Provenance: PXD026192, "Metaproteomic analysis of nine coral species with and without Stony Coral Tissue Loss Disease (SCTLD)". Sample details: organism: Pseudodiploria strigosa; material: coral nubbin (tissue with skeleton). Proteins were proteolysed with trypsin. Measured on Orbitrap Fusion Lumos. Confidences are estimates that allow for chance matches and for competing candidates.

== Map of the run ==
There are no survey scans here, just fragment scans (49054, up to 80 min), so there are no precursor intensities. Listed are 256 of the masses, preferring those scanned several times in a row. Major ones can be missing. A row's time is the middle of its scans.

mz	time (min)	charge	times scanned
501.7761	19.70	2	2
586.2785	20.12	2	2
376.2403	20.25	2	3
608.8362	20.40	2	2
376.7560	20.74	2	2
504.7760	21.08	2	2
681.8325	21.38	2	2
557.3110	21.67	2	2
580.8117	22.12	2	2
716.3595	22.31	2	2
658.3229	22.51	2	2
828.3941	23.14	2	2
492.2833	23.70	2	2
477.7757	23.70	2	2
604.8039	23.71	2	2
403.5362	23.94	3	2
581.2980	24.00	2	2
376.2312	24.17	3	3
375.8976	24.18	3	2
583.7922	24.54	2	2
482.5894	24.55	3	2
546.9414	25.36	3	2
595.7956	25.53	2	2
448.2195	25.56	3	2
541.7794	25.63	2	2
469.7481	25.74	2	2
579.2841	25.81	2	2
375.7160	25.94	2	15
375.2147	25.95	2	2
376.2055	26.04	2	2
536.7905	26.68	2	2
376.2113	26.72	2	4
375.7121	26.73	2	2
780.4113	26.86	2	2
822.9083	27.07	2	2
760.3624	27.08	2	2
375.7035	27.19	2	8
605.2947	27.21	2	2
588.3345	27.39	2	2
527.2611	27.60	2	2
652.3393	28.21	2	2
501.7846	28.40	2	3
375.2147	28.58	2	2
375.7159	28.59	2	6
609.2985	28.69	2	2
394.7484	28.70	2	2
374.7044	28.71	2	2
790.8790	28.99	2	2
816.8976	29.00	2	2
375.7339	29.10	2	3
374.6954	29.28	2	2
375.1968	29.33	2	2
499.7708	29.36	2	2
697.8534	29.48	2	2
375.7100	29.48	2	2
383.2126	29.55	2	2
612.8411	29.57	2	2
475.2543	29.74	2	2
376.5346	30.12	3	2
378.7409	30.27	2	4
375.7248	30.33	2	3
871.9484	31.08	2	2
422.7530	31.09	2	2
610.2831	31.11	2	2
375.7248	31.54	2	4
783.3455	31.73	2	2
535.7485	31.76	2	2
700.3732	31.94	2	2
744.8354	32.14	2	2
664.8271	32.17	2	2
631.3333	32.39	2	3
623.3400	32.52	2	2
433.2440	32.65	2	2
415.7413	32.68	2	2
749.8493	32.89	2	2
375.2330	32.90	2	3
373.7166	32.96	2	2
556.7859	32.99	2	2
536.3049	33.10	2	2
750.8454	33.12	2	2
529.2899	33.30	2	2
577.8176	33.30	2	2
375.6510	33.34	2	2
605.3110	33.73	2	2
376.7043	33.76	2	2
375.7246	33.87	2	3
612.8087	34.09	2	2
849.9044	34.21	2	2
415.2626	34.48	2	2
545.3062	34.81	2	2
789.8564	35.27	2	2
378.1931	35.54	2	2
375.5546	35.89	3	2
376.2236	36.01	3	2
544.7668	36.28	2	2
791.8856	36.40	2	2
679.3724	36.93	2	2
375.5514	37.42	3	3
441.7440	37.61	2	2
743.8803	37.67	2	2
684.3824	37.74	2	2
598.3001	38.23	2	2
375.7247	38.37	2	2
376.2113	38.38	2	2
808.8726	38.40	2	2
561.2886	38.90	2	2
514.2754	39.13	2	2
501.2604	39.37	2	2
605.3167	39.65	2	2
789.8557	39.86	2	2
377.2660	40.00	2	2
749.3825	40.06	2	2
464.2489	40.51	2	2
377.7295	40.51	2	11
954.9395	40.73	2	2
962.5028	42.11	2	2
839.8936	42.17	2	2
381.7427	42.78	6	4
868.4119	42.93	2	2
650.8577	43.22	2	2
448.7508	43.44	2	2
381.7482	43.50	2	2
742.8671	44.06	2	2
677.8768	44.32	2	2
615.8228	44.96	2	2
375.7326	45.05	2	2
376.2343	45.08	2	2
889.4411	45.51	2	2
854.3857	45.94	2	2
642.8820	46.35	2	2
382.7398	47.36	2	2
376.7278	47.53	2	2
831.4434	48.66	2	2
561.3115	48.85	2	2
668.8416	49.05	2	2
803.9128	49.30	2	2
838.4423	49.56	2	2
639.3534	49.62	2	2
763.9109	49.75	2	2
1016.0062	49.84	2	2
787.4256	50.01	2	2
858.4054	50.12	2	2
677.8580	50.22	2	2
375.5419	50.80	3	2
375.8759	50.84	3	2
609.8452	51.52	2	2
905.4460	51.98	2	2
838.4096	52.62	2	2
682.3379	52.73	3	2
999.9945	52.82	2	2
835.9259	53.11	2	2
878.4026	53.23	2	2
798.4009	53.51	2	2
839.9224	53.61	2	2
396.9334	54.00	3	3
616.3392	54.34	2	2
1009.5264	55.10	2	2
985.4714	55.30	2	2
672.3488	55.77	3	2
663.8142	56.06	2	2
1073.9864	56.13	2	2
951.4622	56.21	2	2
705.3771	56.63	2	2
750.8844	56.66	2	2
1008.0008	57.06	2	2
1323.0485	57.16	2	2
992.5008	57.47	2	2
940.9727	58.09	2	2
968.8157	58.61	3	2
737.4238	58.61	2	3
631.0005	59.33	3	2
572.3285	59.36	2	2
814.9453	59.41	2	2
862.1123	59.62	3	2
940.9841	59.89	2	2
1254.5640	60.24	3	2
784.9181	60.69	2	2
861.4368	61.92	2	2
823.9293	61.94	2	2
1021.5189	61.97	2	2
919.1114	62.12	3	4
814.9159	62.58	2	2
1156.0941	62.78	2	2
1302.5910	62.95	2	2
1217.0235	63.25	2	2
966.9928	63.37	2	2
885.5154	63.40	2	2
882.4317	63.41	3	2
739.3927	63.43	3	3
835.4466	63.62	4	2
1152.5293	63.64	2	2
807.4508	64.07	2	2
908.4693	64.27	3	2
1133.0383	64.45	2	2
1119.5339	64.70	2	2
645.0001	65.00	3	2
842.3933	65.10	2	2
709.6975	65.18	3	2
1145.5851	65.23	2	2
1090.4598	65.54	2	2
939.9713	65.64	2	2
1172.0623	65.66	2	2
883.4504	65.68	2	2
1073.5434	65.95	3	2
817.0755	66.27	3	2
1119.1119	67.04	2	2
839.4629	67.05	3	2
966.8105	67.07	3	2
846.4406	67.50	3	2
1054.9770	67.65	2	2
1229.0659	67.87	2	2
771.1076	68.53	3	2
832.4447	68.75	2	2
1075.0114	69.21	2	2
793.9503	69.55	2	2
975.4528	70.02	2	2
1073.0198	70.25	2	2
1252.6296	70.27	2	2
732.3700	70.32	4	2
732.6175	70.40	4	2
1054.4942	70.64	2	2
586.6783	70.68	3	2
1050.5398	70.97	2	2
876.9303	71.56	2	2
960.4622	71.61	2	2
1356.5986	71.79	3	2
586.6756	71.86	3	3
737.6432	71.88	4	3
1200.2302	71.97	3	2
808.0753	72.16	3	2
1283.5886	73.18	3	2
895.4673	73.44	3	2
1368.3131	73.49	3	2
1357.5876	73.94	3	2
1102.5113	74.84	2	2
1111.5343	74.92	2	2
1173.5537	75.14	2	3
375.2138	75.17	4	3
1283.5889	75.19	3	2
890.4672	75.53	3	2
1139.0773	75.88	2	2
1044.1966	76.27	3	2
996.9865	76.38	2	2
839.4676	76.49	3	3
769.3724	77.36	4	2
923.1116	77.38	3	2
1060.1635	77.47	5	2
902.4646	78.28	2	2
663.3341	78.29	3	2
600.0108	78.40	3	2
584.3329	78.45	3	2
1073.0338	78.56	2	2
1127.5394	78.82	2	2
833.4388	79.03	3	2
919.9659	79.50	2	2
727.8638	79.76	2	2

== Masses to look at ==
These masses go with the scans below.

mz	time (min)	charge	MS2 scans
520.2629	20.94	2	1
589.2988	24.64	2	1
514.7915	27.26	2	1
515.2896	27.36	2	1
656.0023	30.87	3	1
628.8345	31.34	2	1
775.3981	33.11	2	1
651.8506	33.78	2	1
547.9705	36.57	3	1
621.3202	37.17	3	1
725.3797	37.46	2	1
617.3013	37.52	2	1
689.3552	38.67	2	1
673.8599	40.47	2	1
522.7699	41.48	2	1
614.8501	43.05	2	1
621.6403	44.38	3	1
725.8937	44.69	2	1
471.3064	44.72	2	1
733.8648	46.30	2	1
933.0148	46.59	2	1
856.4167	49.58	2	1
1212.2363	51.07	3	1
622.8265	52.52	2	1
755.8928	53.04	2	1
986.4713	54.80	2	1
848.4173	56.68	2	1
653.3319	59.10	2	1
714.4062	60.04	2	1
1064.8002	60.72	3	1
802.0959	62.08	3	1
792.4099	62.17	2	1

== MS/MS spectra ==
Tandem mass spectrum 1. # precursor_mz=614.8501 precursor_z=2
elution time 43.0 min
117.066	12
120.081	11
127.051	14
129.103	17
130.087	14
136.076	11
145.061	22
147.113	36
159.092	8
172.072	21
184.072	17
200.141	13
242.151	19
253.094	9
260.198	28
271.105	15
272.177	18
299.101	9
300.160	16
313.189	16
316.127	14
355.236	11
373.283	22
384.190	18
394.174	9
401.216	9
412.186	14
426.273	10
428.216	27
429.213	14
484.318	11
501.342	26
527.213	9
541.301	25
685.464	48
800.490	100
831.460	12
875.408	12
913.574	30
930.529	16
Match: GSGNLDAIQIIK
Probability correct: 99%
Peaks accounted for:
117.066	12 a2+
120.081	11 ?
127.051	14 b2-H2O+
129.103	17 y1-H2O+
130.087	14 y1-NH3+
136.076	11 ?
145.061	22 b2+
147.113	36 y1+
159.092	8 ?
172.072	21 internal GN
184.072	17 b3-H2O+
200.141	13 ?
242.151	19 internal IQ
253.094	9 ?
260.198	28 y2+
271.105	15 ?
272.177	18 ?
299.101	9 b4-NH3+
300.160	16 ?
313.189	16 internal AIQ
316.127	14 b4+
355.236	11 internal IQI
373.283	22 y3+
384.190	18 ?
394.174	9 ?
401.216	9 a5+
412.186	14 b5-NH3+
426.273	10 internal AIQI
428.216	27 internal DAIQ
429.213	14 b5+
484.318	11 y4-NH3+
501.342	26 y4+
527.213	9 b6-NH3+
541.301	25 ?
685.464	48 y6+
800.490	100 y7+
831.460	12 ?
875.408	12 ?
913.574	30 y8+
930.529	16 ?

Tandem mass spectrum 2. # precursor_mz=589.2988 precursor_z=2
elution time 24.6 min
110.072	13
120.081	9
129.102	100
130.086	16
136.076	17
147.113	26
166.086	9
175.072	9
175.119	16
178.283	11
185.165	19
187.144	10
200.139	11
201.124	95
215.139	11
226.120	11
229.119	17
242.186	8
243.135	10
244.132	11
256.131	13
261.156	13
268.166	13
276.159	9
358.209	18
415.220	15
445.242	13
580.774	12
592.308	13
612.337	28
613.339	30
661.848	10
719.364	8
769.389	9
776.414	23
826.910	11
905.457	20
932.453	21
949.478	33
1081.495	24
Match: DINDKFSPNK
Probability correct: 95%
Peaks accounted for:
110.072	13 ?
120.081	9 imm(F)
129.102	100 y1-H2O+
130.086	16 y1-NH3+
136.076	17 ?
147.113	26 y1+
166.086	9 ?
175.072	9 ?
175.119	16 ?
178.283	11 ?
185.165	19 ?
187.144	10 ?
200.139	11 ?
201.124	95 a2+
215.139	11 ?
226.120	11 ?
229.119	17 b2+
242.186	8 ?
243.135	10 ?
244.132	11 y2-NH3+
256.131	13 ?
261.156	13 y2+
268.166	13 ?
276.159	9 ?
358.209	18 y3+
415.220	15 ?
445.242	13 y4+
580.774	12 ?
592.308	13 y5+
612.337	28 ?
613.339	30 ?
661.848	10 ?
719.364	8 ?
769.389	9 ?
776.414	23 ?
826.910	11 ?
905.457	20 ?
932.453	21 y8-NH3+
949.478	33 y8+
1081.495	24 ?

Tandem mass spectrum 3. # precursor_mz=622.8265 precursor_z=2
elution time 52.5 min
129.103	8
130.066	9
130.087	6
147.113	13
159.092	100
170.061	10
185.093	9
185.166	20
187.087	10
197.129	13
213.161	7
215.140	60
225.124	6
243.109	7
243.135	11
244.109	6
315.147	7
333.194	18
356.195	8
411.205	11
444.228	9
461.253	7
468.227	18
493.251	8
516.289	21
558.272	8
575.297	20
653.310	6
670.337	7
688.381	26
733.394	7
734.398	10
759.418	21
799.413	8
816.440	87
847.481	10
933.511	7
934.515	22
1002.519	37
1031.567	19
Match: ELWGALNQWK
Probability correct: 99%
Peaks accounted for:
129.103	8 y1-H2O+
130.066	9 ?
130.087	6 y1-NH3+
147.113	13 y1+
159.092	100 imm(W)
170.061	10 ?
185.093	9 ?
185.166	20 ?
187.087	10 ?
197.129	13 ?
213.161	7 ?
215.140	60 a2+
225.124	6 b2-H2O+
243.109	7 internal NQ
243.135	11 b2+
244.109	6 internal WG
315.147	7 internal QW
333.194	18 y2+
356.195	8 internal LNQ
411.205	11 b3-H2O+
444.228	9 y3-NH3+
461.253	7 y3+
468.227	18 b4-H2O+
493.251	8 y8-NH3++
516.289	21 ?
558.272	8 y4-NH3+
575.297	20 y4+
653.310	6 ?
670.337	7 ?
688.381	26 y5+
733.394	7 ?
734.398	10 ?
759.418	21 y6+
799.413	8 y7-NH3+
816.440	87 y7+
847.481	10 ?
933.511	7 ?
934.515	22 ?
1002.519	37 y8+
1031.567	19 ?

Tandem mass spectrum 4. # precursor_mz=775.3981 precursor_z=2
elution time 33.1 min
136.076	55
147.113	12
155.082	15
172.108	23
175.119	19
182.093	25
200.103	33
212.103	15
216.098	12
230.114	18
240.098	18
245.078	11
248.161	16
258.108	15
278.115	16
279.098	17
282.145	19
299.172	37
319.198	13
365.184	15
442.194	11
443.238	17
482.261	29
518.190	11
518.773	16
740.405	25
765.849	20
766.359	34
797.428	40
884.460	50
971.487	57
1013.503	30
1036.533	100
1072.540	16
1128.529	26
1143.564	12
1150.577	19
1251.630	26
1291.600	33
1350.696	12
Match: QAVTNPENTLYATK
Probability correct: 99%
Peaks accounted for:
136.076	55 imm(Y)
147.113	12 y1+
155.082	15 ?
172.108	23 a2+
175.119	19 ?
182.093	25 b2-H2O+
200.103	33 b2+
212.103	15 internal NP
216.098	12 internal TN
230.114	18 ?
240.098	18 ?
245.078	11 ?
248.161	16 y2+
258.108	15 ?
278.115	16 ?
279.098	17 ?
282.145	19 b3-NH3+
299.172	37 b3+
319.198	13 y3+
365.184	15 ?
442.194	11 internal TNPE
443.238	17 ?
482.261	29 y4+
518.190	11 ?
518.773	16 y9++
740.405	25 ?
765.849	20 ?
766.359	34 ?
797.428	40 ?
884.460	50 ?
971.487	57 ?
1013.503	30 ?
1036.533	100 y9+
1072.540	16 ?
1128.529	26 ?
1143.564	12 ?
1150.577	19 y10+
1251.630	26 y11+
1291.600	33 ?
1350.696	12 y12+

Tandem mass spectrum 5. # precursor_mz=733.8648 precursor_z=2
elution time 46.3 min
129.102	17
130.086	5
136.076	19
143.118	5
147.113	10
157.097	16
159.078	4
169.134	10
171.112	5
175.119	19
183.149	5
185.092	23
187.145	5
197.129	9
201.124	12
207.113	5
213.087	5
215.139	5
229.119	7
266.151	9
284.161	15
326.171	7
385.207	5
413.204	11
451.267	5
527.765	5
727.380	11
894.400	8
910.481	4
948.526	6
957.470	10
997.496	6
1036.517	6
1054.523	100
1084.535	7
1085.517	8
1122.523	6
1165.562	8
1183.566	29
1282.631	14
Match: SPVEPTEFEYLR
Probability correct: 99%
Peaks accounted for:
129.102	17 ?
130.086	5 ?
136.076	19 imm(Y)
143.118	5 ?
147.113	10 ?
157.097	16 a2+
159.078	4 ?
169.134	10 internal PV-CO
171.112	5 ?
175.119	19 y1+
183.149	5 ?
185.092	23 b2+
187.145	5 ?
197.129	9 internal PV
201.124	12 internal VE-CO
207.113	5 ?
213.087	5 ?
215.139	5 ?
229.119	7 internal VE
266.151	9 b3-H2O+
284.161	15 b3+
326.171	7 internal PVE
385.207	5 a4+
413.204	11 b4+
451.267	5 y3+
527.765	5 y8++
727.380	11 y5+
894.400	8 ?
910.481	4 ?
948.526	6 ?
957.470	10 y7+
997.496	6 ?
1036.517	6 y8-H2O+
1054.523	100 y8+
1084.535	7 ?
1085.517	8 ?
1122.523	6 ?
1165.562	8 y9-H2O+
1183.566	29 y9+
1282.631	14 y10+

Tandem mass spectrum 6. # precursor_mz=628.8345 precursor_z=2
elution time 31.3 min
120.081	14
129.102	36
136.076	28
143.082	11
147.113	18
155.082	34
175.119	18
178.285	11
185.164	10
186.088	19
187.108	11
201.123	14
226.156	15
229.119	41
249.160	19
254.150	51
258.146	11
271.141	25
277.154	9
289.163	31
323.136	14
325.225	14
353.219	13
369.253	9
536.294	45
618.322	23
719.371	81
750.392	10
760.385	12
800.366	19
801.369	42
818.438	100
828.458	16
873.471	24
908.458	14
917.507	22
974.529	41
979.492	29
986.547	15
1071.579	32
Match: ANPGVVTTLDNR
Probability correct: 99%
Peaks accounted for:
120.081	14 ?
129.102	36 ?
136.076	28 ?
143.082	11 ?
147.113	18 ?
155.082	34 internal PG
175.119	18 y1+
178.285	11 ?
185.164	10 ?
186.088	19 b2+
187.108	11 ?
201.123	14 internal VT
226.156	15 ?
229.119	41 internal LD
249.160	19 ?
254.150	51 internal PGV
258.146	11 ?
271.141	25 ?
277.154	9 ?
289.163	31 y2+
323.136	14 b4-NH3+
325.225	14 ?
353.219	13 internal PGVV
369.253	9 ?
536.294	45 y10++
618.322	23 y5+
719.371	81 y6+
750.392	10 ?
760.385	12 ?
800.366	19 ?
801.369	42 ?
818.438	100 y7+
828.458	16 ?
873.471	24 ?
908.458	14 ?
917.507	22 y8+
974.529	41 y9+
979.492	29 ?
986.547	15 ?
1071.579	32 y10+

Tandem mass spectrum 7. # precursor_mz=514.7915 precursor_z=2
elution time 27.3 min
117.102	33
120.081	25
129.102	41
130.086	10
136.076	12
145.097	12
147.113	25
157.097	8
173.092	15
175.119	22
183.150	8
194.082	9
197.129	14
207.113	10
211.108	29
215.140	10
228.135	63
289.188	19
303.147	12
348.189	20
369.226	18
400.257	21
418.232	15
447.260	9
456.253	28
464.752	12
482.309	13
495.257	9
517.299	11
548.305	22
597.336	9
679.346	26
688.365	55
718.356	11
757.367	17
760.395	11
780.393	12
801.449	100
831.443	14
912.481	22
Match: VQLGNVEAAK
Probability correct: 98%
Peaks accounted for:
117.102	33 ?
120.081	25 ?
129.102	41 y1-H2O+
130.086	10 y1-NH3+
136.076	12 ?
145.097	12 ?
147.113	25 y1+
157.097	8 ?
173.092	15 ?
175.119	22 ?
183.150	8 ?
194.082	9 ?
197.129	14 ?
207.113	10 ?
211.108	29 b2-NH3+
215.140	10 ?
228.135	63 b2+
289.188	19 y3+
303.147	12 ?
348.189	20 ?
369.226	18 ?
400.257	21 ?
418.232	15 y4+
447.260	9 ?
456.253	28 y9-H2O++
464.752	12 ?
482.309	13 ?
495.257	9 b5-NH3+
517.299	11 y5+
548.305	22 ?
597.336	9 ?
679.346	26 ?
688.365	55 y7+
718.356	11 ?
757.367	17 ?
760.395	11 ?
780.393	12 ?
801.449	100 y8+
831.443	14 ?
912.481	22 y9-NH3+

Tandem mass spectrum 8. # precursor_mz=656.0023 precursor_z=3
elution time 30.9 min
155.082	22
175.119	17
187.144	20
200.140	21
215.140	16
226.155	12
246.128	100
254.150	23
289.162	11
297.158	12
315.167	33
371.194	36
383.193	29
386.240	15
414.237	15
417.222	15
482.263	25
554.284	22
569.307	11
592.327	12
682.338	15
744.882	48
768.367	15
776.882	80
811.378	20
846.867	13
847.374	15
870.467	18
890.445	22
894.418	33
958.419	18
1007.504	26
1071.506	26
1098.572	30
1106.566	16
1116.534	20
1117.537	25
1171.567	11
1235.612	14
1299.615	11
Match: AKDVPGVEVLM(+15.99)EQHQNR
Probability correct: 99%
Peaks accounted for:
155.082	22 ?
175.119	17 y1+
187.144	20 ?
200.140	21 b2+
215.140	16 ?
226.155	12 ?
246.128	100 ?
254.150	23 internal VPG
289.162	11 y2+
297.158	12 b3-H2O+
315.167	33 b3+
371.194	36 ?
383.193	29 internal PGVE
386.240	15 a4+
414.237	15 b4+
417.222	15 y3+
482.263	25 internal PGVEV
554.284	22 y4+
569.307	11 b11-H2O++
592.327	12 ?
682.338	15 y5+
744.882	48 y13-CH4SO++
768.367	15 y13-NH3++
776.882	80 y13++
811.378	20 y6+
846.867	13 ?
847.374	15 ?
870.467	18 ?
890.445	22 ?
894.418	33 y7-CH4SO+
958.419	18 y7+
1007.504	26 y8-CH4SO+
1071.506	26 y8+
1098.572	30 ?
1106.566	16 ?
1116.534	20 ?
1117.537	25 ?
1171.567	11 ?
1235.612	14 y10-CH4SO+
1299.615	11 y10+

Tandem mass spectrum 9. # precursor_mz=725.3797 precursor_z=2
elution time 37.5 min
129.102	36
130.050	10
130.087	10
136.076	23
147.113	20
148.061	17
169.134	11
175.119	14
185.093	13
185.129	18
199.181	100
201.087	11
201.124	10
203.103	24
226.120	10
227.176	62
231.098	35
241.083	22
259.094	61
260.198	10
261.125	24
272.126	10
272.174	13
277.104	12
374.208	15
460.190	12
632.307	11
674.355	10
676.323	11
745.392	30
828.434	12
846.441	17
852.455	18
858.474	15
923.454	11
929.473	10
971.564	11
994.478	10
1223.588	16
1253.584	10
Match: ILAGDKPYITTEE
Probability correct: 90%
Peaks accounted for:
129.102	36 ?
130.050	10 y1-H2O+
130.087	10 ?
136.076	23 imm(Y)
147.113	20 ?
148.061	17 y1+
169.134	11 ?
175.119	14 ?
185.093	13 internal TT-H2O
185.129	18 internal LA
199.181	100 a2+
201.087	11 ?
201.124	10 ?
203.103	24 internal TT
226.120	10 ?
227.176	62 b2+
231.098	35 internal TE
241.083	22 ?
259.094	61 y2-H2O+
260.198	10 ?
261.125	24 internal PY
272.126	10 ?
272.174	13 ?
277.104	12 y2+
374.208	15 internal PYI
460.190	12 ?
632.307	11 ?
674.355	10 ?
676.323	11 ?
745.392	30 ?
828.434	12 ?
846.441	17 ?
852.455	18 ?
858.474	15 b8+
923.454	11 ?
929.473	10 ?
971.564	11 b9+
994.478	10 ?
1223.588	16 y11+
1253.584	10 ?

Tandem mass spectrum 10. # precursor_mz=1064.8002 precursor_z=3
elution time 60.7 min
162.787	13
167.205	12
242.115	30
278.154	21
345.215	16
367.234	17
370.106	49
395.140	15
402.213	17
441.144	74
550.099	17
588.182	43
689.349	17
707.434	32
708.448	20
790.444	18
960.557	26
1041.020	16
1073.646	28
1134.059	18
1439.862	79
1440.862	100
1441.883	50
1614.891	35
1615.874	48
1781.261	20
Match: no peptide assigned

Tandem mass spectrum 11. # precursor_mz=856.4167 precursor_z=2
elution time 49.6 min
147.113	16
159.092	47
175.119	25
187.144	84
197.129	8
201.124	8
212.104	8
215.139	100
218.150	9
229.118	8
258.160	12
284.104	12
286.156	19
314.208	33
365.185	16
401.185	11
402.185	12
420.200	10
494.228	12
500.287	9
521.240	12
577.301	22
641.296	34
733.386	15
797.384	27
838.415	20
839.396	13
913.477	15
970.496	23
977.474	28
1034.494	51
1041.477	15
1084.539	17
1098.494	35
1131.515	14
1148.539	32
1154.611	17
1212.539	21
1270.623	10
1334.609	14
Match: TIVWNGPM(+15.99)GVFEMSK
Probability correct: 99%
Peaks accounted for:
147.113	16 y1+
159.092	47 imm(W)
175.119	25 ?
187.144	84 a2+
197.129	8 b2-H2O+
201.124	8 ?
212.104	8 ?
215.139	100 b2+
218.150	9 ?
229.118	8 ?
258.160	12 internal VW-CO
284.104	12 ?
286.156	19 internal VW
314.208	33 b3+
365.185	16 y3+
401.185	11 internal PM(+15.99)GV
402.185	12 ?
420.200	10 ?
494.228	12 y4+
500.287	9 b4+
521.240	12 y9++
577.301	22 ?
641.296	34 y5+
733.386	15 ?
797.384	27 y7+
838.415	20 ?
839.396	13 ?
913.477	15 ?
970.496	23 ?
977.474	28 y9-CH4SO+
1034.494	51 y10-CH4SO+
1041.477	15 y9+
1084.539	17 ?
1098.494	35 y10+
1131.515	14 ?
1148.539	32 y11-CH4SO+
1154.611	17 ?
1212.539	21 y11+
1270.623	10 ?
1334.609	14 ?

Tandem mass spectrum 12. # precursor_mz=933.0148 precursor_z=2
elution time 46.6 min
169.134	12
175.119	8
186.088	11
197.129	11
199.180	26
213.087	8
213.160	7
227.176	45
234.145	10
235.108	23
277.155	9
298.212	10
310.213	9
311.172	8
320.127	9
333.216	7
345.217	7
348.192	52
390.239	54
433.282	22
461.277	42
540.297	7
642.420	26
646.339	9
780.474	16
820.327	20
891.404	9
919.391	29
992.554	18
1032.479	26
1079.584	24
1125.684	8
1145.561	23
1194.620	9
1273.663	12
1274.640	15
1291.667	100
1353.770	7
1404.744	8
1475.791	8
Match: IIYALPDSPDGNHVLLK
Probability correct: 99%
Peaks accounted for:
169.134	12 ?
175.119	8 ?
186.088	11 ?
197.129	11 ?
199.180	26 a2+
213.087	8 internal PD
213.160	7 internal VL
227.176	45 b2+
234.145	10 ?
235.108	23 internal YA
277.155	9 internal IY
298.212	10 ?
310.213	9 ?
311.172	8 ?
320.127	9 ?
333.216	7 ?
345.217	7 ?
348.192	52 internal IYA
390.239	54 b3+
433.282	22 a4+
461.277	42 b4+
540.297	7 y10++
642.420	26 ?
646.339	9 y12++
780.474	16 y7+
820.327	20 ?
891.404	9 ?
919.391	29 ?
992.554	18 y9+
1032.479	26 ?
1079.584	24 y10+
1125.684	8 ?
1145.561	23 ?
1194.620	9 y11+
1273.663	12 y12-H2O+
1274.640	15 y12-NH3+
1291.667	100 y12+
1353.770	7 ?
1404.744	8 y13+
1475.791	8 y14+

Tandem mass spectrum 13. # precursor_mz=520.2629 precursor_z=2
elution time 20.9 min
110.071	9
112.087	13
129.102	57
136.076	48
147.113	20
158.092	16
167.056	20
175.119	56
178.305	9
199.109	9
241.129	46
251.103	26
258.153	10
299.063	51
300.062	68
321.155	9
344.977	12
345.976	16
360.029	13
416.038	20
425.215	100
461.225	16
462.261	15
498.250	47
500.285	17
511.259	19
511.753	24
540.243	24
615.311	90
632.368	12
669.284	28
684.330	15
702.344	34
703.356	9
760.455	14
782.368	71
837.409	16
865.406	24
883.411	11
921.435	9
Match: TRLEDSYR
Probability correct: 99%
Peaks accounted for:
110.071	9 ?
112.087	13 imm(R-NH3)
129.102	57 ?
136.076	48 imm(Y)
147.113	20 ?
158.092	16 y1-NH3+
167.056	20 ?
175.119	56 y1+
178.305	9 ?
199.109	9 ?
241.129	46 b2-NH3+
251.103	26 internal SY
258.153	10 b2+
299.063	51 ?
300.062	68 ?
321.155	9 y2-NH3+
344.977	12 ?
345.976	16 ?
360.029	13 ?
416.038	20 ?
425.215	100 y3+
461.225	16 y7-NH3++
462.261	15 ?
498.250	47 ?
500.285	17 b4+
511.259	19 p-H2O++
511.753	24 p-NH3++
540.243	24 y4+
615.311	90 b5+
632.368	12 ?
669.284	28 y5+
684.330	15 b6-H2O+
702.344	34 b6+
703.356	9 ?
760.455	14 ?
782.368	71 y6+
837.409	16 a7+
865.406	24 b7+
883.411	11 ?
921.435	9 y7-NH3+

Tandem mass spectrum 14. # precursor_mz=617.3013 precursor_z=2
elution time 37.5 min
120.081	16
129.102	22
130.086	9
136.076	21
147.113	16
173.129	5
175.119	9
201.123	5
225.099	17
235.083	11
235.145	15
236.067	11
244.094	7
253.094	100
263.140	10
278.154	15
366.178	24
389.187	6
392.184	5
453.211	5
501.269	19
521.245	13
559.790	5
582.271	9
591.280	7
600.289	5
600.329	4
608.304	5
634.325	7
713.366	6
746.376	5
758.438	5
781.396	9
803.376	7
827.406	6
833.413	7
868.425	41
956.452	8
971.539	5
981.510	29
Match: DHISFINEMK
Probability correct: 99%
Peaks accounted for:
120.081	16 imm(F)
129.102	22 y1-H2O+
130.086	9 y1-NH3+
136.076	21 ?
147.113	16 y1+
173.129	5 internal IS-CO
175.119	9 ?
201.123	5 internal IS
225.099	17 a2+
235.083	11 b2-H2O+
235.145	15 ?
236.067	11 ?
244.094	7 internal NE
253.094	100 b2+
263.140	10 ?
278.154	15 y2+
366.178	24 b3+
389.187	6 y3-H2O+
392.184	5 ?
453.211	5 b4+
501.269	19 ?
521.245	13 y4+
559.790	5 y9++
582.271	9 b5-H2O+
591.280	7 ?
600.289	5 ?
600.329	4 ?
608.304	5 ?
634.325	7 y5+
713.366	6 b6+
746.376	5 ?
758.438	5 ?
781.396	9 y6+
803.376	7 ?
827.406	6 b7+
833.413	7 ?
868.425	41 y7+
956.452	8 b8+
971.539	5 ?
981.510	29 y8+

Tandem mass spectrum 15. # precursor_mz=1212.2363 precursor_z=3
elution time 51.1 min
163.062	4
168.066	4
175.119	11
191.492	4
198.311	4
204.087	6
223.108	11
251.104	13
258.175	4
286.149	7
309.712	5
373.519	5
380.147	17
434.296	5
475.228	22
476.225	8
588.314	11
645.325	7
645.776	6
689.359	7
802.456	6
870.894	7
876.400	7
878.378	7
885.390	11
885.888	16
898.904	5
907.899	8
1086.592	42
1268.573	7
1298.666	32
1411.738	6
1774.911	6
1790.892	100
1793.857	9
Match: DFEQEM(+15.99)STAASSSSLEKSYELPDGQVITIGNER
Probability correct: 90%
Peaks accounted for:
163.062	4 ?
168.066	4 ?
175.119	11 y1+
191.492	4 ?
198.311	4 ?
204.087	6 ?
223.108	11 internal SY-CO
251.104	13 internal SY
258.175	4 ?
286.149	7 y2-H2O+
309.712	5 ?
373.519	5 ?
380.147	17 internal SYE
434.296	5 ?
475.228	22 y4+
476.225	8 ?
588.314	11 y5+
645.325	7 ?
645.776	6 ?
689.359	7 y6+
802.456	6 y7+
870.894	7 ?
876.400	7 ?
878.378	7 ?
885.390	11 ?
885.888	16 ?
898.904	5 ?
907.899	8 ?
1086.592	42 y10+
1268.573	7 ?
1298.666	32 y12+
1411.738	6 y13+
1774.911	6 ?
1790.892	100 y16+
1793.857	9 ?

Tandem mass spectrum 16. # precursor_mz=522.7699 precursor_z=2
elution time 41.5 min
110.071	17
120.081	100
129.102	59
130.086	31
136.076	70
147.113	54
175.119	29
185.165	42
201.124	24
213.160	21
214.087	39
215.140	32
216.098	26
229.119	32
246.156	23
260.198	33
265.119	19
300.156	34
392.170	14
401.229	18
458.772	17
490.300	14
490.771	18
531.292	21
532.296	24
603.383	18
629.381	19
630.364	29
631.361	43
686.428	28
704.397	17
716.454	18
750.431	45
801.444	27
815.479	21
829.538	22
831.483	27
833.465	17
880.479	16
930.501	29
Match: FM(+15.99)M(+15.99)MLVLK
Probability correct: 85%
Close rivals: FM(+15.99)MM(+15.99)LVLK (confidence 10%)
Too few site-determining ions to place the modification firmly.
Fragments explained for the leading candidate:
110.071	17 ?
120.081	100 imm(F)
129.102	59 y1-H2O+
130.086	31 y1-NH3+
136.076	70 ?
147.113	54 y1+
175.119	29 ?
185.165	42 ?
201.124	24 ?
213.160	21 ?
214.087	39 ?
215.140	32 ?
216.098	26 ?
229.119	32 ?
246.156	23 ?
260.198	33 y2+
265.119	19 ?
300.156	34 ?
392.170	14 internal M(+15.99)ML
401.229	18 ?
458.772	17 ?
490.300	14 ?
490.771	18 p-CH4SO++
531.292	21 ?
532.296	24 ?
603.383	18 y5+
629.381	19 ?
630.364	29 ?
631.361	43 ?
686.428	28 y6-CH4SO+
704.397	17 ?
716.454	18 ?
750.431	45 y6+
801.444	27 ?
815.479	21 ?
829.538	22 ?
831.483	27 ?
833.465	17 y7-CH4SO+
880.479	16 ?
930.501	29 ?

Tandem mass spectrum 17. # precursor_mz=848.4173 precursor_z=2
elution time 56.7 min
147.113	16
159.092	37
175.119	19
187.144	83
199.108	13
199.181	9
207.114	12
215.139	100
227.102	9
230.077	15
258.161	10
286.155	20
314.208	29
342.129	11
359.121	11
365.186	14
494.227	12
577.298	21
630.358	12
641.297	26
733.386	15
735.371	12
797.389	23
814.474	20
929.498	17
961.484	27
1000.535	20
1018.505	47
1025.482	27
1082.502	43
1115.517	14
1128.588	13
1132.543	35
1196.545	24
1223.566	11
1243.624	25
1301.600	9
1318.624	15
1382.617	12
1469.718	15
Compared with scan 11, this peptide measures about 16.00 Da lighter. The peaks in common include that scan's b2+, b3+, y1+, y3+, y4+, y5+ and y7+. Shifted by that mass: that scan's y9+ to 1025.48, y10+ to 1082.50, y11+ to 1196.55.
Match: TIVWNGPMGVFEMSK
Probability correct: 99%
Peaks accounted for:
147.113	16 y1+
159.092	37 imm(W)
175.119	19 ?
187.144	83 a2+
199.108	13 ?
199.181	9 ?
207.114	12 ?
215.139	100 b2+
227.102	9 ?
230.077	15 ?
258.161	10 internal VW-CO
286.155	20 internal VW
314.208	29 b3+
342.129	11 ?
359.121	11 ?
365.186	14 y3+
494.227	12 y4+
577.298	21 ?
630.358	12 ?
641.297	26 y5+
733.386	15 ?
735.371	12 ?
797.389	23 y7+
814.474	20 ?
929.498	17 ?
961.484	27 ?
1000.535	20 ?
1018.505	47 ?
1025.482	27 y9+
1082.502	43 y10+
1115.517	14 ?
1128.588	13 ?
1132.543	35 ?
1196.545	24 y11+
1223.566	11 ?
1243.624	25 ?
1301.600	9 ?
1318.624	15 ?
1382.617	12 y12+
1469.718	15 ?

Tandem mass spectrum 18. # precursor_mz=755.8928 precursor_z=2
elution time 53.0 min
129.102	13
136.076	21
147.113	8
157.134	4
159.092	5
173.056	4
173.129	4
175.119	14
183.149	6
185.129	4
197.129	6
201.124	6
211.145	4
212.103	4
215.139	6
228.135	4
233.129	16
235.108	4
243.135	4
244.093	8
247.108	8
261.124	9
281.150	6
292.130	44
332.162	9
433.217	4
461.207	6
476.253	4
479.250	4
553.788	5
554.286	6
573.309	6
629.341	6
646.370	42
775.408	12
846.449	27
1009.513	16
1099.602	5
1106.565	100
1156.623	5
Match: SGFLPYAEPVFQR
Probability correct: 99%
Peaks accounted for:
129.102	13 ?
136.076	21 imm(Y)
147.113	8 ?
157.134	4 ?
159.092	5 ?
173.056	4 ?
173.129	4 ?
175.119	14 y1+
183.149	6 internal LP-CO
185.129	4 ?
197.129	6 internal PV
201.124	6 ?
211.145	4 internal LP
212.103	4 ?
215.139	6 ?
228.135	4 ?
233.129	16 internal PY-CO
235.108	4 internal YA
243.135	4 ?
244.093	8 ?
247.108	8 ?
261.124	9 internal PY
281.150	6 ?
292.130	44 b3+
332.162	9 internal PYA
433.217	4 y3-NH3+
461.207	6 internal PYAE
476.253	4 ?
479.250	4 ?
553.788	5 y9++
554.286	6 y9++ isotope
573.309	6 ?
629.341	6 y5-NH3+
646.370	42 y5+
775.408	12 y6+
846.449	27 y7+
1009.513	16 y8+
1099.602	5 ?
1106.565	100 y9+
1156.623	5 ?

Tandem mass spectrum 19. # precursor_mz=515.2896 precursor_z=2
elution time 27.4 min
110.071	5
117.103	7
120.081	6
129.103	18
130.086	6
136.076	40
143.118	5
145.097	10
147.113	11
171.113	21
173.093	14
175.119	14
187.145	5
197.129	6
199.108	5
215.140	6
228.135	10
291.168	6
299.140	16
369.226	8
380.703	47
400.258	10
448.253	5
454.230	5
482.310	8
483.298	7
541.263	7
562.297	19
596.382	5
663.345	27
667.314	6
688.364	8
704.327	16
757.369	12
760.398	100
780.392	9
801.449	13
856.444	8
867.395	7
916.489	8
Match: VQLGNVEAAK as its M+1 isotope
Probability correct: 60%
Peaks accounted for:
110.071	5 ?
117.103	7 ?
120.081	6 ?
129.103	18 y1-H2O+
130.086	6 y1-NH3+
136.076	40 ?
143.118	5 ?
145.097	10 ?
147.113	11 y1+
171.113	21 ?
173.093	14 ?
175.119	14 ?
187.145	5 ?
197.129	6 ?
199.108	5 ?
215.140	6 ?
228.135	10 b2+
291.168	6 ?
299.140	16 ?
369.226	8 ?
380.703	47 ?
400.258	10 ?
448.253	5 ?
454.230	5 ?
482.310	8 ?
483.298	7 ?
541.263	7 ?
562.297	19 ?
596.382	5 ?
663.345	27 ?
667.314	6 ?
688.364	8 y7+
704.327	16 ?
757.369	12 ?
760.398	100 ?
780.392	9 ?
801.449	13 y8+
856.444	8 ?
867.395	7 ?
916.489	8 ?

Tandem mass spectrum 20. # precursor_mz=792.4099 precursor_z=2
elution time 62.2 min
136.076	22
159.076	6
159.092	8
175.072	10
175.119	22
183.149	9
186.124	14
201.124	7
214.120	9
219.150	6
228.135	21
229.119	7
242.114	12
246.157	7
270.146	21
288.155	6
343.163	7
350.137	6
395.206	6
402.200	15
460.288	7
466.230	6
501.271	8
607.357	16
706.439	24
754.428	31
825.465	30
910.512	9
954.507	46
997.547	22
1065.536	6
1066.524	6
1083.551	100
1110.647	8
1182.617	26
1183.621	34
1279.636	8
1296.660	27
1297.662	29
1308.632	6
Match: SSINVEEAFFTLAR
Probability correct: 99%
Peaks accounted for:
136.076	22 ?
159.076	6 ?
159.092	8 ?
175.072	10 b2+
175.119	22 y1+
183.149	9 ?
186.124	14 internal NV-CO
201.124	7 internal SI
214.120	9 internal NV
219.150	6 ?
228.135	21 internal IN
229.119	7 internal VE
242.114	12 ?
246.157	7 y2+
270.146	21 b3-H2O+
288.155	6 b3+
343.163	7 internal NVE
350.137	6 ?
395.206	6 ?
402.200	15 b4+
460.288	7 y4+
466.230	6 ?
501.271	8 b5+
607.357	16 y5+
706.439	24 ?
754.428	31 y6+
825.465	30 y7+
910.512	9 ?
954.507	46 y8+
997.547	22 ?
1065.536	6 y9-H2O+
1066.524	6 y9-NH3+
1083.551	100 y9+
1110.647	8 ?
1182.617	26 y10+
1183.621	34 y10+ isotope
1279.636	8 y11-NH3+
1296.660	27 y11+
1297.662	29 y11+ isotope
1308.632	6 ?

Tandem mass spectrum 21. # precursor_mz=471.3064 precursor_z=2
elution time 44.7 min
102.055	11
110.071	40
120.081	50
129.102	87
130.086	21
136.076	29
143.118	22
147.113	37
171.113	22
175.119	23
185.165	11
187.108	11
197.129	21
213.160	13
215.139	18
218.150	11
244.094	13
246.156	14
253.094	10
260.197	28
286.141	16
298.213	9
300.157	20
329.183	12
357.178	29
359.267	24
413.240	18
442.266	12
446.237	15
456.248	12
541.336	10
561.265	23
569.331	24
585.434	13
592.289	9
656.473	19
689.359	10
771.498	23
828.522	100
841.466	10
Match: IGDILAVLK
Probability correct: 99%
Peaks accounted for:
102.055	11 ?
110.071	40 ?
120.081	50 ?
129.102	87 y1-H2O+
130.086	21 y1-NH3+
136.076	29 ?
143.118	22 a2+
147.113	37 y1+
171.113	22 b2+
175.119	23 ?
185.165	11 ?
187.108	11 ?
197.129	21 ?
213.160	13 ?
215.139	18 ?
218.150	11 ?
244.094	13 ?
246.156	14 ?
253.094	10 ?
260.197	28 y2+
286.141	16 b3+
298.213	9 internal ILA
300.157	20 ?
329.183	12 ?
357.178	29 ?
359.267	24 y3+
413.240	18 internal DILA
442.266	12 ?
446.237	15 ?
456.248	12 ?
541.336	10 ?
561.265	23 ?
569.331	24 ?
585.434	13 ?
592.289	9 ?
656.473	19 y6+
689.359	10 ?
771.498	23 y7+
828.522	100 y8+
841.466	10 ?

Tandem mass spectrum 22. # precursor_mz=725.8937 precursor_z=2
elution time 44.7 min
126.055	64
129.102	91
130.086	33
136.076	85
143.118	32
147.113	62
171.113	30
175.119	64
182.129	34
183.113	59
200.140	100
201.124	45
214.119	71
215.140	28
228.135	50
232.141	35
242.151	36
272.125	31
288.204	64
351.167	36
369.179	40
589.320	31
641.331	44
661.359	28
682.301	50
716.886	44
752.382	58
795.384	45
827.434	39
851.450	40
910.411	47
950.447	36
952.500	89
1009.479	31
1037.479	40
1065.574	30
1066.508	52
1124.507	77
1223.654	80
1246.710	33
Match: QVGTITVYAEELK
Probability correct: 99%
Peaks accounted for:
126.055	64 ?
129.102	91 y1-H2O+
130.086	33 y1-NH3+
136.076	85 imm(Y)
143.118	32 ?
147.113	62 y1+
171.113	30 ?
175.119	64 ?
182.129	34 ?
183.113	59 ?
200.140	100 a2+
201.124	45 ?
214.119	71 ?
215.140	28 ?
228.135	50 b2+
232.141	35 ?
242.151	36 ?
272.125	31 ?
288.204	64 ?
351.167	36 ?
369.179	40 b4-NH3+
589.320	31 y5+
641.331	44 ?
661.359	28 ?
682.301	50 ?
716.886	44 p-H2O++
752.382	58 y6+
795.384	45 ?
827.434	39 ?
851.450	40 y7+
910.411	47 ?
950.447	36 ?
952.500	89 y8+
1009.479	31 ?
1037.479	40 ?
1065.574	30 ?
1066.508	52 ?
1124.507	77 ?
1223.654	80 y11+
1246.710	33 ?

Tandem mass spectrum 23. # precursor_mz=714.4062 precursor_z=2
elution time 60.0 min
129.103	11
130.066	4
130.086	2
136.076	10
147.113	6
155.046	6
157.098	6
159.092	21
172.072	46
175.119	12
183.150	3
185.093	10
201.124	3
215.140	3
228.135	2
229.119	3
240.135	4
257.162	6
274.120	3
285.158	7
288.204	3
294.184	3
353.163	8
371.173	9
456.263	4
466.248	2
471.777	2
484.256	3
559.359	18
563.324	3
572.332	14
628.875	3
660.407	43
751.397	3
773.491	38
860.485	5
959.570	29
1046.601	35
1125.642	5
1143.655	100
Match: GNIPSWLTGTLIR
Probability correct: 99%
Peaks accounted for:
129.103	11 ?
130.066	4 ?
130.086	2 ?
136.076	10 ?
147.113	6 ?
155.046	6 b2-NH3+
157.098	6 internal PS-CO
159.092	21 imm(W)
172.072	46 b2+
175.119	12 y1+
183.150	3 ?
185.093	10 internal PS
201.124	3 ?
215.140	3 internal LT
228.135	2 internal NI
229.119	3 ?
240.135	4 ?
257.162	6 a3+
274.120	3 internal SW
285.158	7 b3+
288.204	3 y2+
294.184	3 ?
353.163	8 internal PSW-H2O
371.173	9 internal PSW
456.263	4 ?
466.248	2 ?
471.777	2 y8-NH3++
484.256	3 internal IPSW
559.359	18 y5+
563.324	3 y10-H2O++
572.332	14 y10++
628.875	3 y11++
660.407	43 y6+
751.397	3 ?
773.491	38 y7+
860.485	5 ?
959.570	29 y8+
1046.601	35 y9+
1125.642	5 y10-H2O+
1143.655	100 y10+

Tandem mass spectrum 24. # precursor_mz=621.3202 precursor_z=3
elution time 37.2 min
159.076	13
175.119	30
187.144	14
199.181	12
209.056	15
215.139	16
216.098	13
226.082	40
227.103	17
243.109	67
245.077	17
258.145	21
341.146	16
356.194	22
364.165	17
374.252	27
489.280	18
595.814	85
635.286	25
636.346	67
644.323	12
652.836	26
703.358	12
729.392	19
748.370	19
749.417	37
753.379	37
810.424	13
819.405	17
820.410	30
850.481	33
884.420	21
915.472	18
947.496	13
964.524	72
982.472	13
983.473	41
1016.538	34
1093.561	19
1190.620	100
Match: NQLTTNPENTIFDAKR
Probability correct: 99%
Peaks accounted for:
159.076	13 ?
175.119	30 y1+
187.144	14 internal LT-CO
199.181	12 ?
209.056	15 ?
215.139	16 internal LT
216.098	13 internal TN
226.082	40 b2-NH3+
227.103	17 internal PE
243.109	67 b2+
245.077	17 ?
258.145	21 ?
341.146	16 internal NPE
356.194	22 b3+
364.165	17 ?
374.252	27 y3+
489.280	18 y4+
595.814	85 y10++
635.286	25 ?
636.346	67 y5+
644.323	12 y11-NH3++
652.836	26 y11++
703.358	12 y12++
729.392	19 ?
748.370	19 ?
749.417	37 ?
753.379	37 ?
810.424	13 y14++
819.405	17 ?
820.410	30 ?
850.481	33 y7+
884.420	21 ?
915.472	18 ?
947.496	13 y8-NH3+
964.524	72 y8+
982.472	13 ?
983.473	41 ?
1016.538	34 ?
1093.561	19 y9+
1190.620	100 y10+

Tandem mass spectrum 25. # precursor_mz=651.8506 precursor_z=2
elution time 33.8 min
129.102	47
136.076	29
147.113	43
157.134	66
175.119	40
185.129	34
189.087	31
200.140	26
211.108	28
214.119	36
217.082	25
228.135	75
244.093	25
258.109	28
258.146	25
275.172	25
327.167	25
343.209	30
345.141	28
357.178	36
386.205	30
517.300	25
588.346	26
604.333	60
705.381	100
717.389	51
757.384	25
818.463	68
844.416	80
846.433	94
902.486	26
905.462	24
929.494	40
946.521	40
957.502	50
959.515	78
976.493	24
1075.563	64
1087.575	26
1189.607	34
Match: INEQLTSLEQK
Probability correct: 99%
Peaks accounted for:
129.102	47 y1-H2O+
136.076	29 ?
147.113	43 y1+
157.134	66 ?
175.119	40 ?
185.129	34 ?
189.087	31 internal TS
200.140	26 a2+
211.108	28 b2-NH3+
214.119	36 ?
217.082	25 ?
228.135	75 b2+
244.093	25 internal NE
258.109	28 internal EQ
258.146	25 y2-NH3+
275.172	25 y2+
327.167	25 ?
343.209	30 ?
345.141	28 ?
357.178	36 b3+
386.205	30 y3-H2O+
517.300	25 y4+
588.346	26 ?
604.333	60 y5+
705.381	100 y6+
717.389	51 ?
757.384	25 ?
818.463	68 y7+
844.416	80 ?
846.433	94 ?
902.486	26 ?
905.462	24 ?
929.494	40 y8-NH3+
946.521	40 y8+
957.502	50 ?
959.515	78 ?
976.493	24 ?
1075.563	64 y9+
1087.575	26 ?
1189.607	34 y10+

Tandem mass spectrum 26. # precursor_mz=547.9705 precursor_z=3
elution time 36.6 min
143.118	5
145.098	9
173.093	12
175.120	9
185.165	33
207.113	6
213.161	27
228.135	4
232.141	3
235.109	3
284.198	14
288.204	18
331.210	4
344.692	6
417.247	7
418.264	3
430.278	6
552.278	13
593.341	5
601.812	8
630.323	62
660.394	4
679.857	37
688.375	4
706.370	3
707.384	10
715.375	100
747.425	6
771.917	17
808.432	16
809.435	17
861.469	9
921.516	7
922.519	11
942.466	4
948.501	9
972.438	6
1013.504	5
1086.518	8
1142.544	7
Match: VILTAGGGSFGHKDGPK as its M+1 isotope
Probability correct: 35%
Peaks accounted for:
143.118	5 ?
145.098	9 ?
173.093	12 ?
175.120	9 ?
185.165	33 a2+
207.113	6 ?
213.161	27 b2+
228.135	4 ?
232.141	3 ?
235.109	3 ?
284.198	14 ?
288.204	18 ?
331.210	4 ?
344.692	6 ?
417.247	7 ?
418.264	3 ?
430.278	6 ?
552.278	13 ?
593.341	5 ?
601.812	8 ?
630.323	62 ?
660.394	4 ?
679.857	37 ?
688.375	4 ?
706.370	3 ?
707.384	10 ?
715.375	100 ?
747.425	6 ?
771.917	17 ?
808.432	16 ?
809.435	17 ?
861.469	9 ?
921.516	7 ?
922.519	11 ?
942.466	4 ?
948.501	9 ?
972.438	6 ?
1013.504	5 ?
1086.518	8 y11+
1142.544	7 ?

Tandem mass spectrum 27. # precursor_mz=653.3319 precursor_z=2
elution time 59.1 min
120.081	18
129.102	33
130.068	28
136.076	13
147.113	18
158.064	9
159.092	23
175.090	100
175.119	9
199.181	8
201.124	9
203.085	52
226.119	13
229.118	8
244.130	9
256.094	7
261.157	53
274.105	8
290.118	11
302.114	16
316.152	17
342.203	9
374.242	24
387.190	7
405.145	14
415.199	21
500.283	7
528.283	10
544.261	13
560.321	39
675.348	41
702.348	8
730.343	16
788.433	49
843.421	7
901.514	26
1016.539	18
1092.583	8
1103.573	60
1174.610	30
Match: MASDLLDWINK
Probability correct: 99%
Peaks accounted for:
120.081	18 ?
129.102	33 y1-H2O+
130.068	28 ?
136.076	13 ?
147.113	18 y1+
158.064	9 ?
159.092	23 imm(W)
175.090	100 a2+
175.119	9 ?
199.181	8 ?
201.124	9 internal DL-CO
203.085	52 b2+
226.119	13 ?
229.118	8 internal DL
244.130	9 y2-NH3+
256.094	7 internal ASD-H2O
261.157	53 y2+
274.105	8 internal ASD
290.118	11 b3+
302.114	16 internal DW
316.152	17 internal SDL
342.203	9 internal DLL
374.242	24 y3+
387.190	7 internal ASDL
405.145	14 b4+
415.199	21 internal LDW
500.283	7 ?
528.283	10 internal LLDW
544.261	13 ?
560.321	39 y4+
675.348	41 y5+
702.348	8 ?
730.343	16 ?
788.433	49 y6+
843.421	7 ?
901.514	26 y7+
1016.539	18 y8+
1092.583	8 ?
1103.573	60 y9+
1174.610	30 y10+

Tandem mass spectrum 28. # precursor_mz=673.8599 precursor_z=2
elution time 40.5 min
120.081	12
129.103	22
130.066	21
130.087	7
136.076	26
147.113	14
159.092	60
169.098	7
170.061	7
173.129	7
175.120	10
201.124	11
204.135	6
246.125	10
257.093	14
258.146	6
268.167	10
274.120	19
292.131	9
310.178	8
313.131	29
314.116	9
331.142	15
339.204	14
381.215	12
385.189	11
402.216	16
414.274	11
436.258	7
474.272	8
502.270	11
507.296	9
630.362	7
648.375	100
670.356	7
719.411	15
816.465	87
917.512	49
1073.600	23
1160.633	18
Match: WSGVTPAPGIAYK
Probability correct: 99%
Peaks accounted for:
120.081	12 ?
129.103	22 y1-H2O+
130.066	21 ?
130.087	7 y1-NH3+
136.076	26 imm(Y)
147.113	14 y1+
159.092	60 imm(W)
169.098	7 internal PA
170.061	7 ?
173.129	7 internal VT-CO
175.120	10 ?
201.124	11 internal VT
204.135	6 ?
246.125	10 a2+
257.093	14 ?
258.146	6 internal GVT
268.167	10 internal PGI
274.120	19 b2+
292.131	9 ?
310.178	8 y2+
313.131	29 b3-H2O+
314.116	9 ?
331.142	15 b3+
339.204	14 internal APGI
381.215	12 y3+
385.189	11 ?
402.216	16 ?
414.274	11 ?
436.258	7 internal PAPGI
474.272	8 ?
502.270	11 internal PGIAY
507.296	9 internal PAPGIA
630.362	7 ?
648.375	100 y6+
670.356	7 ?
719.411	15 y7+
816.465	87 y8+
917.512	49 y9+
1073.600	23 y11+
1160.633	18 y12+

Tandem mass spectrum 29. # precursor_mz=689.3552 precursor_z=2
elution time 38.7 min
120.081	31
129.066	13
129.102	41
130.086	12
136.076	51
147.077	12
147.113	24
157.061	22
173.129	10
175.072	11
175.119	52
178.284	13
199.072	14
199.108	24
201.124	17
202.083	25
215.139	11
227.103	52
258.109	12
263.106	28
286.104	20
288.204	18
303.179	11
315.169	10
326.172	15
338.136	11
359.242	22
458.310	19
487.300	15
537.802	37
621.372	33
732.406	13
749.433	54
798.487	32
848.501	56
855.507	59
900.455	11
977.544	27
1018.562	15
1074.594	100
Match: SSEPEVQYVALR
Probability correct: 99%
Peaks accounted for:
120.081	31 ?
129.066	13 ?
129.102	41 ?
130.086	12 ?
136.076	51 imm(Y)
147.077	12 a2+
147.113	24 ?
157.061	22 b2-H2O+
173.129	10 ?
175.072	11 b2+
175.119	52 y1+
178.284	13 ?
199.072	14 ?
199.108	24 internal EP-CO
201.124	17 ?
202.083	25 ?
215.139	11 ?
227.103	52 internal EP
258.109	12 ?
263.106	28 ?
286.104	20 b3-H2O+
288.204	18 y2+
303.179	11 ?
315.169	10 ?
326.172	15 internal PEV
338.136	11 ?
359.242	22 y3+
458.310	19 y4+
487.300	15 ?
537.802	37 y9++
621.372	33 y5+
732.406	13 y6-NH3+
749.433	54 y6+
798.487	32 ?
848.501	56 y7+
855.507	59 ?
900.455	11 ?
977.544	27 y8+
1018.562	15 ?
1074.594	100 y9+

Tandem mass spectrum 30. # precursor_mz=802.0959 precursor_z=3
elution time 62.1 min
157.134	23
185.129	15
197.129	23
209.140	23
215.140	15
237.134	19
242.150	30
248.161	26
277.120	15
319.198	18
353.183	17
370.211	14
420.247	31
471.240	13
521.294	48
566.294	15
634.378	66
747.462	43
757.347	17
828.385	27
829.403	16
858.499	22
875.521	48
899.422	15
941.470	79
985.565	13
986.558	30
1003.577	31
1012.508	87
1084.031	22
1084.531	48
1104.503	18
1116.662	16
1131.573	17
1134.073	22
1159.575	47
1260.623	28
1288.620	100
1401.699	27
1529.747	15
Match: LAGADREIDAFELQQILTTATK
Probability correct: 99%
Peaks accounted for:
157.134	23 a2+
185.129	15 b2+
197.129	23 internal LT-H2O
209.140	23 ?
215.140	15 internal LT
237.134	19 ?
242.150	30 b3+
248.161	26 y2+
277.120	15 internal FE
319.198	18 y3+
353.183	17 ?
370.211	14 internal LQQ
420.247	31 y4+
471.240	13 b9++
521.294	48 y5+
566.294	15 ?
634.378	66 y6+
747.462	43 y7+
757.347	17 ?
828.385	27 ?
829.403	16 ?
858.499	22 y8-NH3+
875.521	48 y8+
899.422	15 ?
941.470	79 b9+
985.565	13 y9-H2O+
986.558	30 y9-NH3+
1003.577	31 y9+
1012.508	87 b10+
1084.031	22 ?
1084.531	48 ?
1104.503	18 ?
1116.662	16 y10+
1131.573	17 ?
1134.073	22 ?
1159.575	47 b11+
1260.623	28 a12+
1288.620	100 b12+
1401.699	27 b13+
1529.747	15 ?

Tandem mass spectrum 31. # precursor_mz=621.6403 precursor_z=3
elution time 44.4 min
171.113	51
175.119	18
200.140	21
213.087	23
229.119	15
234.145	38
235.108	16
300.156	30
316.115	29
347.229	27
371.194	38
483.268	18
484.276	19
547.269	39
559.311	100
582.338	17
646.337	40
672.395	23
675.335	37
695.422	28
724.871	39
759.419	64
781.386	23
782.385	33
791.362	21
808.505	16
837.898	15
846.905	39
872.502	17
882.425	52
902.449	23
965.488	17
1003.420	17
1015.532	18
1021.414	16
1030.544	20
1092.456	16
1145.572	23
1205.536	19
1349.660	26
Match: VAEDVGFDKN(+0.98)DIPDLSK
Probability correct: 95%
Peaks accounted for:
171.113	51 b2+
175.119	18 ?
200.140	21 ?
213.087	23 internal PD
229.119	15 internal DI
234.145	38 y2+
235.108	16 ?
300.156	30 b3+
316.115	29 internal AED
347.229	27 y3+
371.194	38 ?
483.268	18 ?
484.276	19 ?
547.269	39 ?
559.311	100 y5+
582.338	17 ?
646.337	40 ?
672.395	23 y6+
675.335	37 y12++
695.422	28 ?
724.871	39 y13++
759.419	64 ?
781.386	23 ?
782.385	33 y14++
791.362	21 ?
808.505	16 ?
837.898	15 y15-H2O++
846.905	39 y15++
872.502	17 ?
882.425	52 y16++
902.449	23 y8+
965.488	17 ?
1003.420	17 ?
1015.532	18 ?
1021.414	16 ?
1030.544	20 y9+
1092.456	16 ?
1145.572	23 y10+
1205.536	19 ?
1349.660	26 y12+

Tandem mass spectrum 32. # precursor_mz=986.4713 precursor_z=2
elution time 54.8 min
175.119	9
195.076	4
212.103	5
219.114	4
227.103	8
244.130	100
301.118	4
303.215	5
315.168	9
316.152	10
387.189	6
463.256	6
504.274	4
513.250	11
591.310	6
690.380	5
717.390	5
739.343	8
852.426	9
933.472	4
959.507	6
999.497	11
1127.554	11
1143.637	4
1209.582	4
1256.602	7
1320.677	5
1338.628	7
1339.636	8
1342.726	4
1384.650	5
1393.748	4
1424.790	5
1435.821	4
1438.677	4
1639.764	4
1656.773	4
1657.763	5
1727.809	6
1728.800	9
Match: SDIAFVEFENEVQSGTAK as its M+1 isotope
Probability correct: 90%
Peaks accounted for:
175.119	9 ?
195.076	4 ?
212.103	5 ?
219.114	4 ?
227.103	8 ?
244.130	100 ?
301.118	4 ?
303.215	5 ?
315.168	9 ?
316.152	10 b3+
387.189	6 b4+
463.256	6 y5+
504.274	4 ?
513.250	11 ?
591.310	6 y6+
690.380	5 y7+
717.390	5 ?
739.343	8 ?
852.426	9 ?
933.472	4 y9+
959.507	6 ?
999.497	11 ?
1127.554	11 ?
1143.637	4 ?
1209.582	4 y11+
1256.602	7 ?
1320.677	5 ?
1338.628	7 y12+
1339.636	8 y12+ isotope
1342.726	4 ?
1384.650	5 ?
1393.748	4 ?
1424.790	5 ?
1435.821	4 ?
1438.677	4 ?
1639.764	4 ?
1656.773	4 ?
1657.763	5 ?
1727.809	6 ?
1728.800	9 ?

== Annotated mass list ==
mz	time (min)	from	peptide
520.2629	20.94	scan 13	TRLEDSYR
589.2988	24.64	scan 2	DINDKFSPNK
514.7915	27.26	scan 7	VQLGNVEAAK
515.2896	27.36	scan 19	VQLGNVEAAK as its M+1 isotope (uncertain)
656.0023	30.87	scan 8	AKDVPGVEVLM(+15.99)EQHQNR
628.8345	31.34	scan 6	ANPGVVTTLDNR
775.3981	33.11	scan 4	QAVTNPENTLYATK
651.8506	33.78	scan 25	INEQLTSLEQK
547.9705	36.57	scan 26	VILTAGGGSFGHKDGPK as its M+1 isotope (only a guess)
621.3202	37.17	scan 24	NQLTTNPENTIFDAKR
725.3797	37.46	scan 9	ILAGDKPYITTEE
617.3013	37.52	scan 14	DHISFINEMK
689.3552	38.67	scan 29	SSEPEVQYVALR
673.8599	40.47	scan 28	WSGVTPAPGIAYK
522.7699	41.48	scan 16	FM(+15.99)M(+15.99)MLVLK (site uncertain)
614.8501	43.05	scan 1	GSGNLDAIQIIK
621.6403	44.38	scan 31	VAEDVGFDKN(+0.98)DIPDLSK
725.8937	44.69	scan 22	QVGTITVYAEELK
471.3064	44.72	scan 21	IGDILAVLK
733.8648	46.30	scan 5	SPVEPTEFEYLR
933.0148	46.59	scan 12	IIYALPDSPDGNHVLLK
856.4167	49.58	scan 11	TIVWNGPM(+15.99)GVFEMSK
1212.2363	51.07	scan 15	DFEQEM(+15.99)STAASSSSLEKSYELPDGQVITIGNER
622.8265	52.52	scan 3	ELWGALNQWK
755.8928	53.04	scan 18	SGFLPYAEPVFQR
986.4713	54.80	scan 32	SDIAFVEFENEVQSGTAK as its M+1 isotope
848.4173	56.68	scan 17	TIVWNGPMGVFEMSK
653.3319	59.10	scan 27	MASDLLDWINK
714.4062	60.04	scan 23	GNIPSWLTGTLIR
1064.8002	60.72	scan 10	unlabelled
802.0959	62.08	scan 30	LAGADREIDAFELQQILTTATK
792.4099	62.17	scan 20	SSINVEEAFFTLAR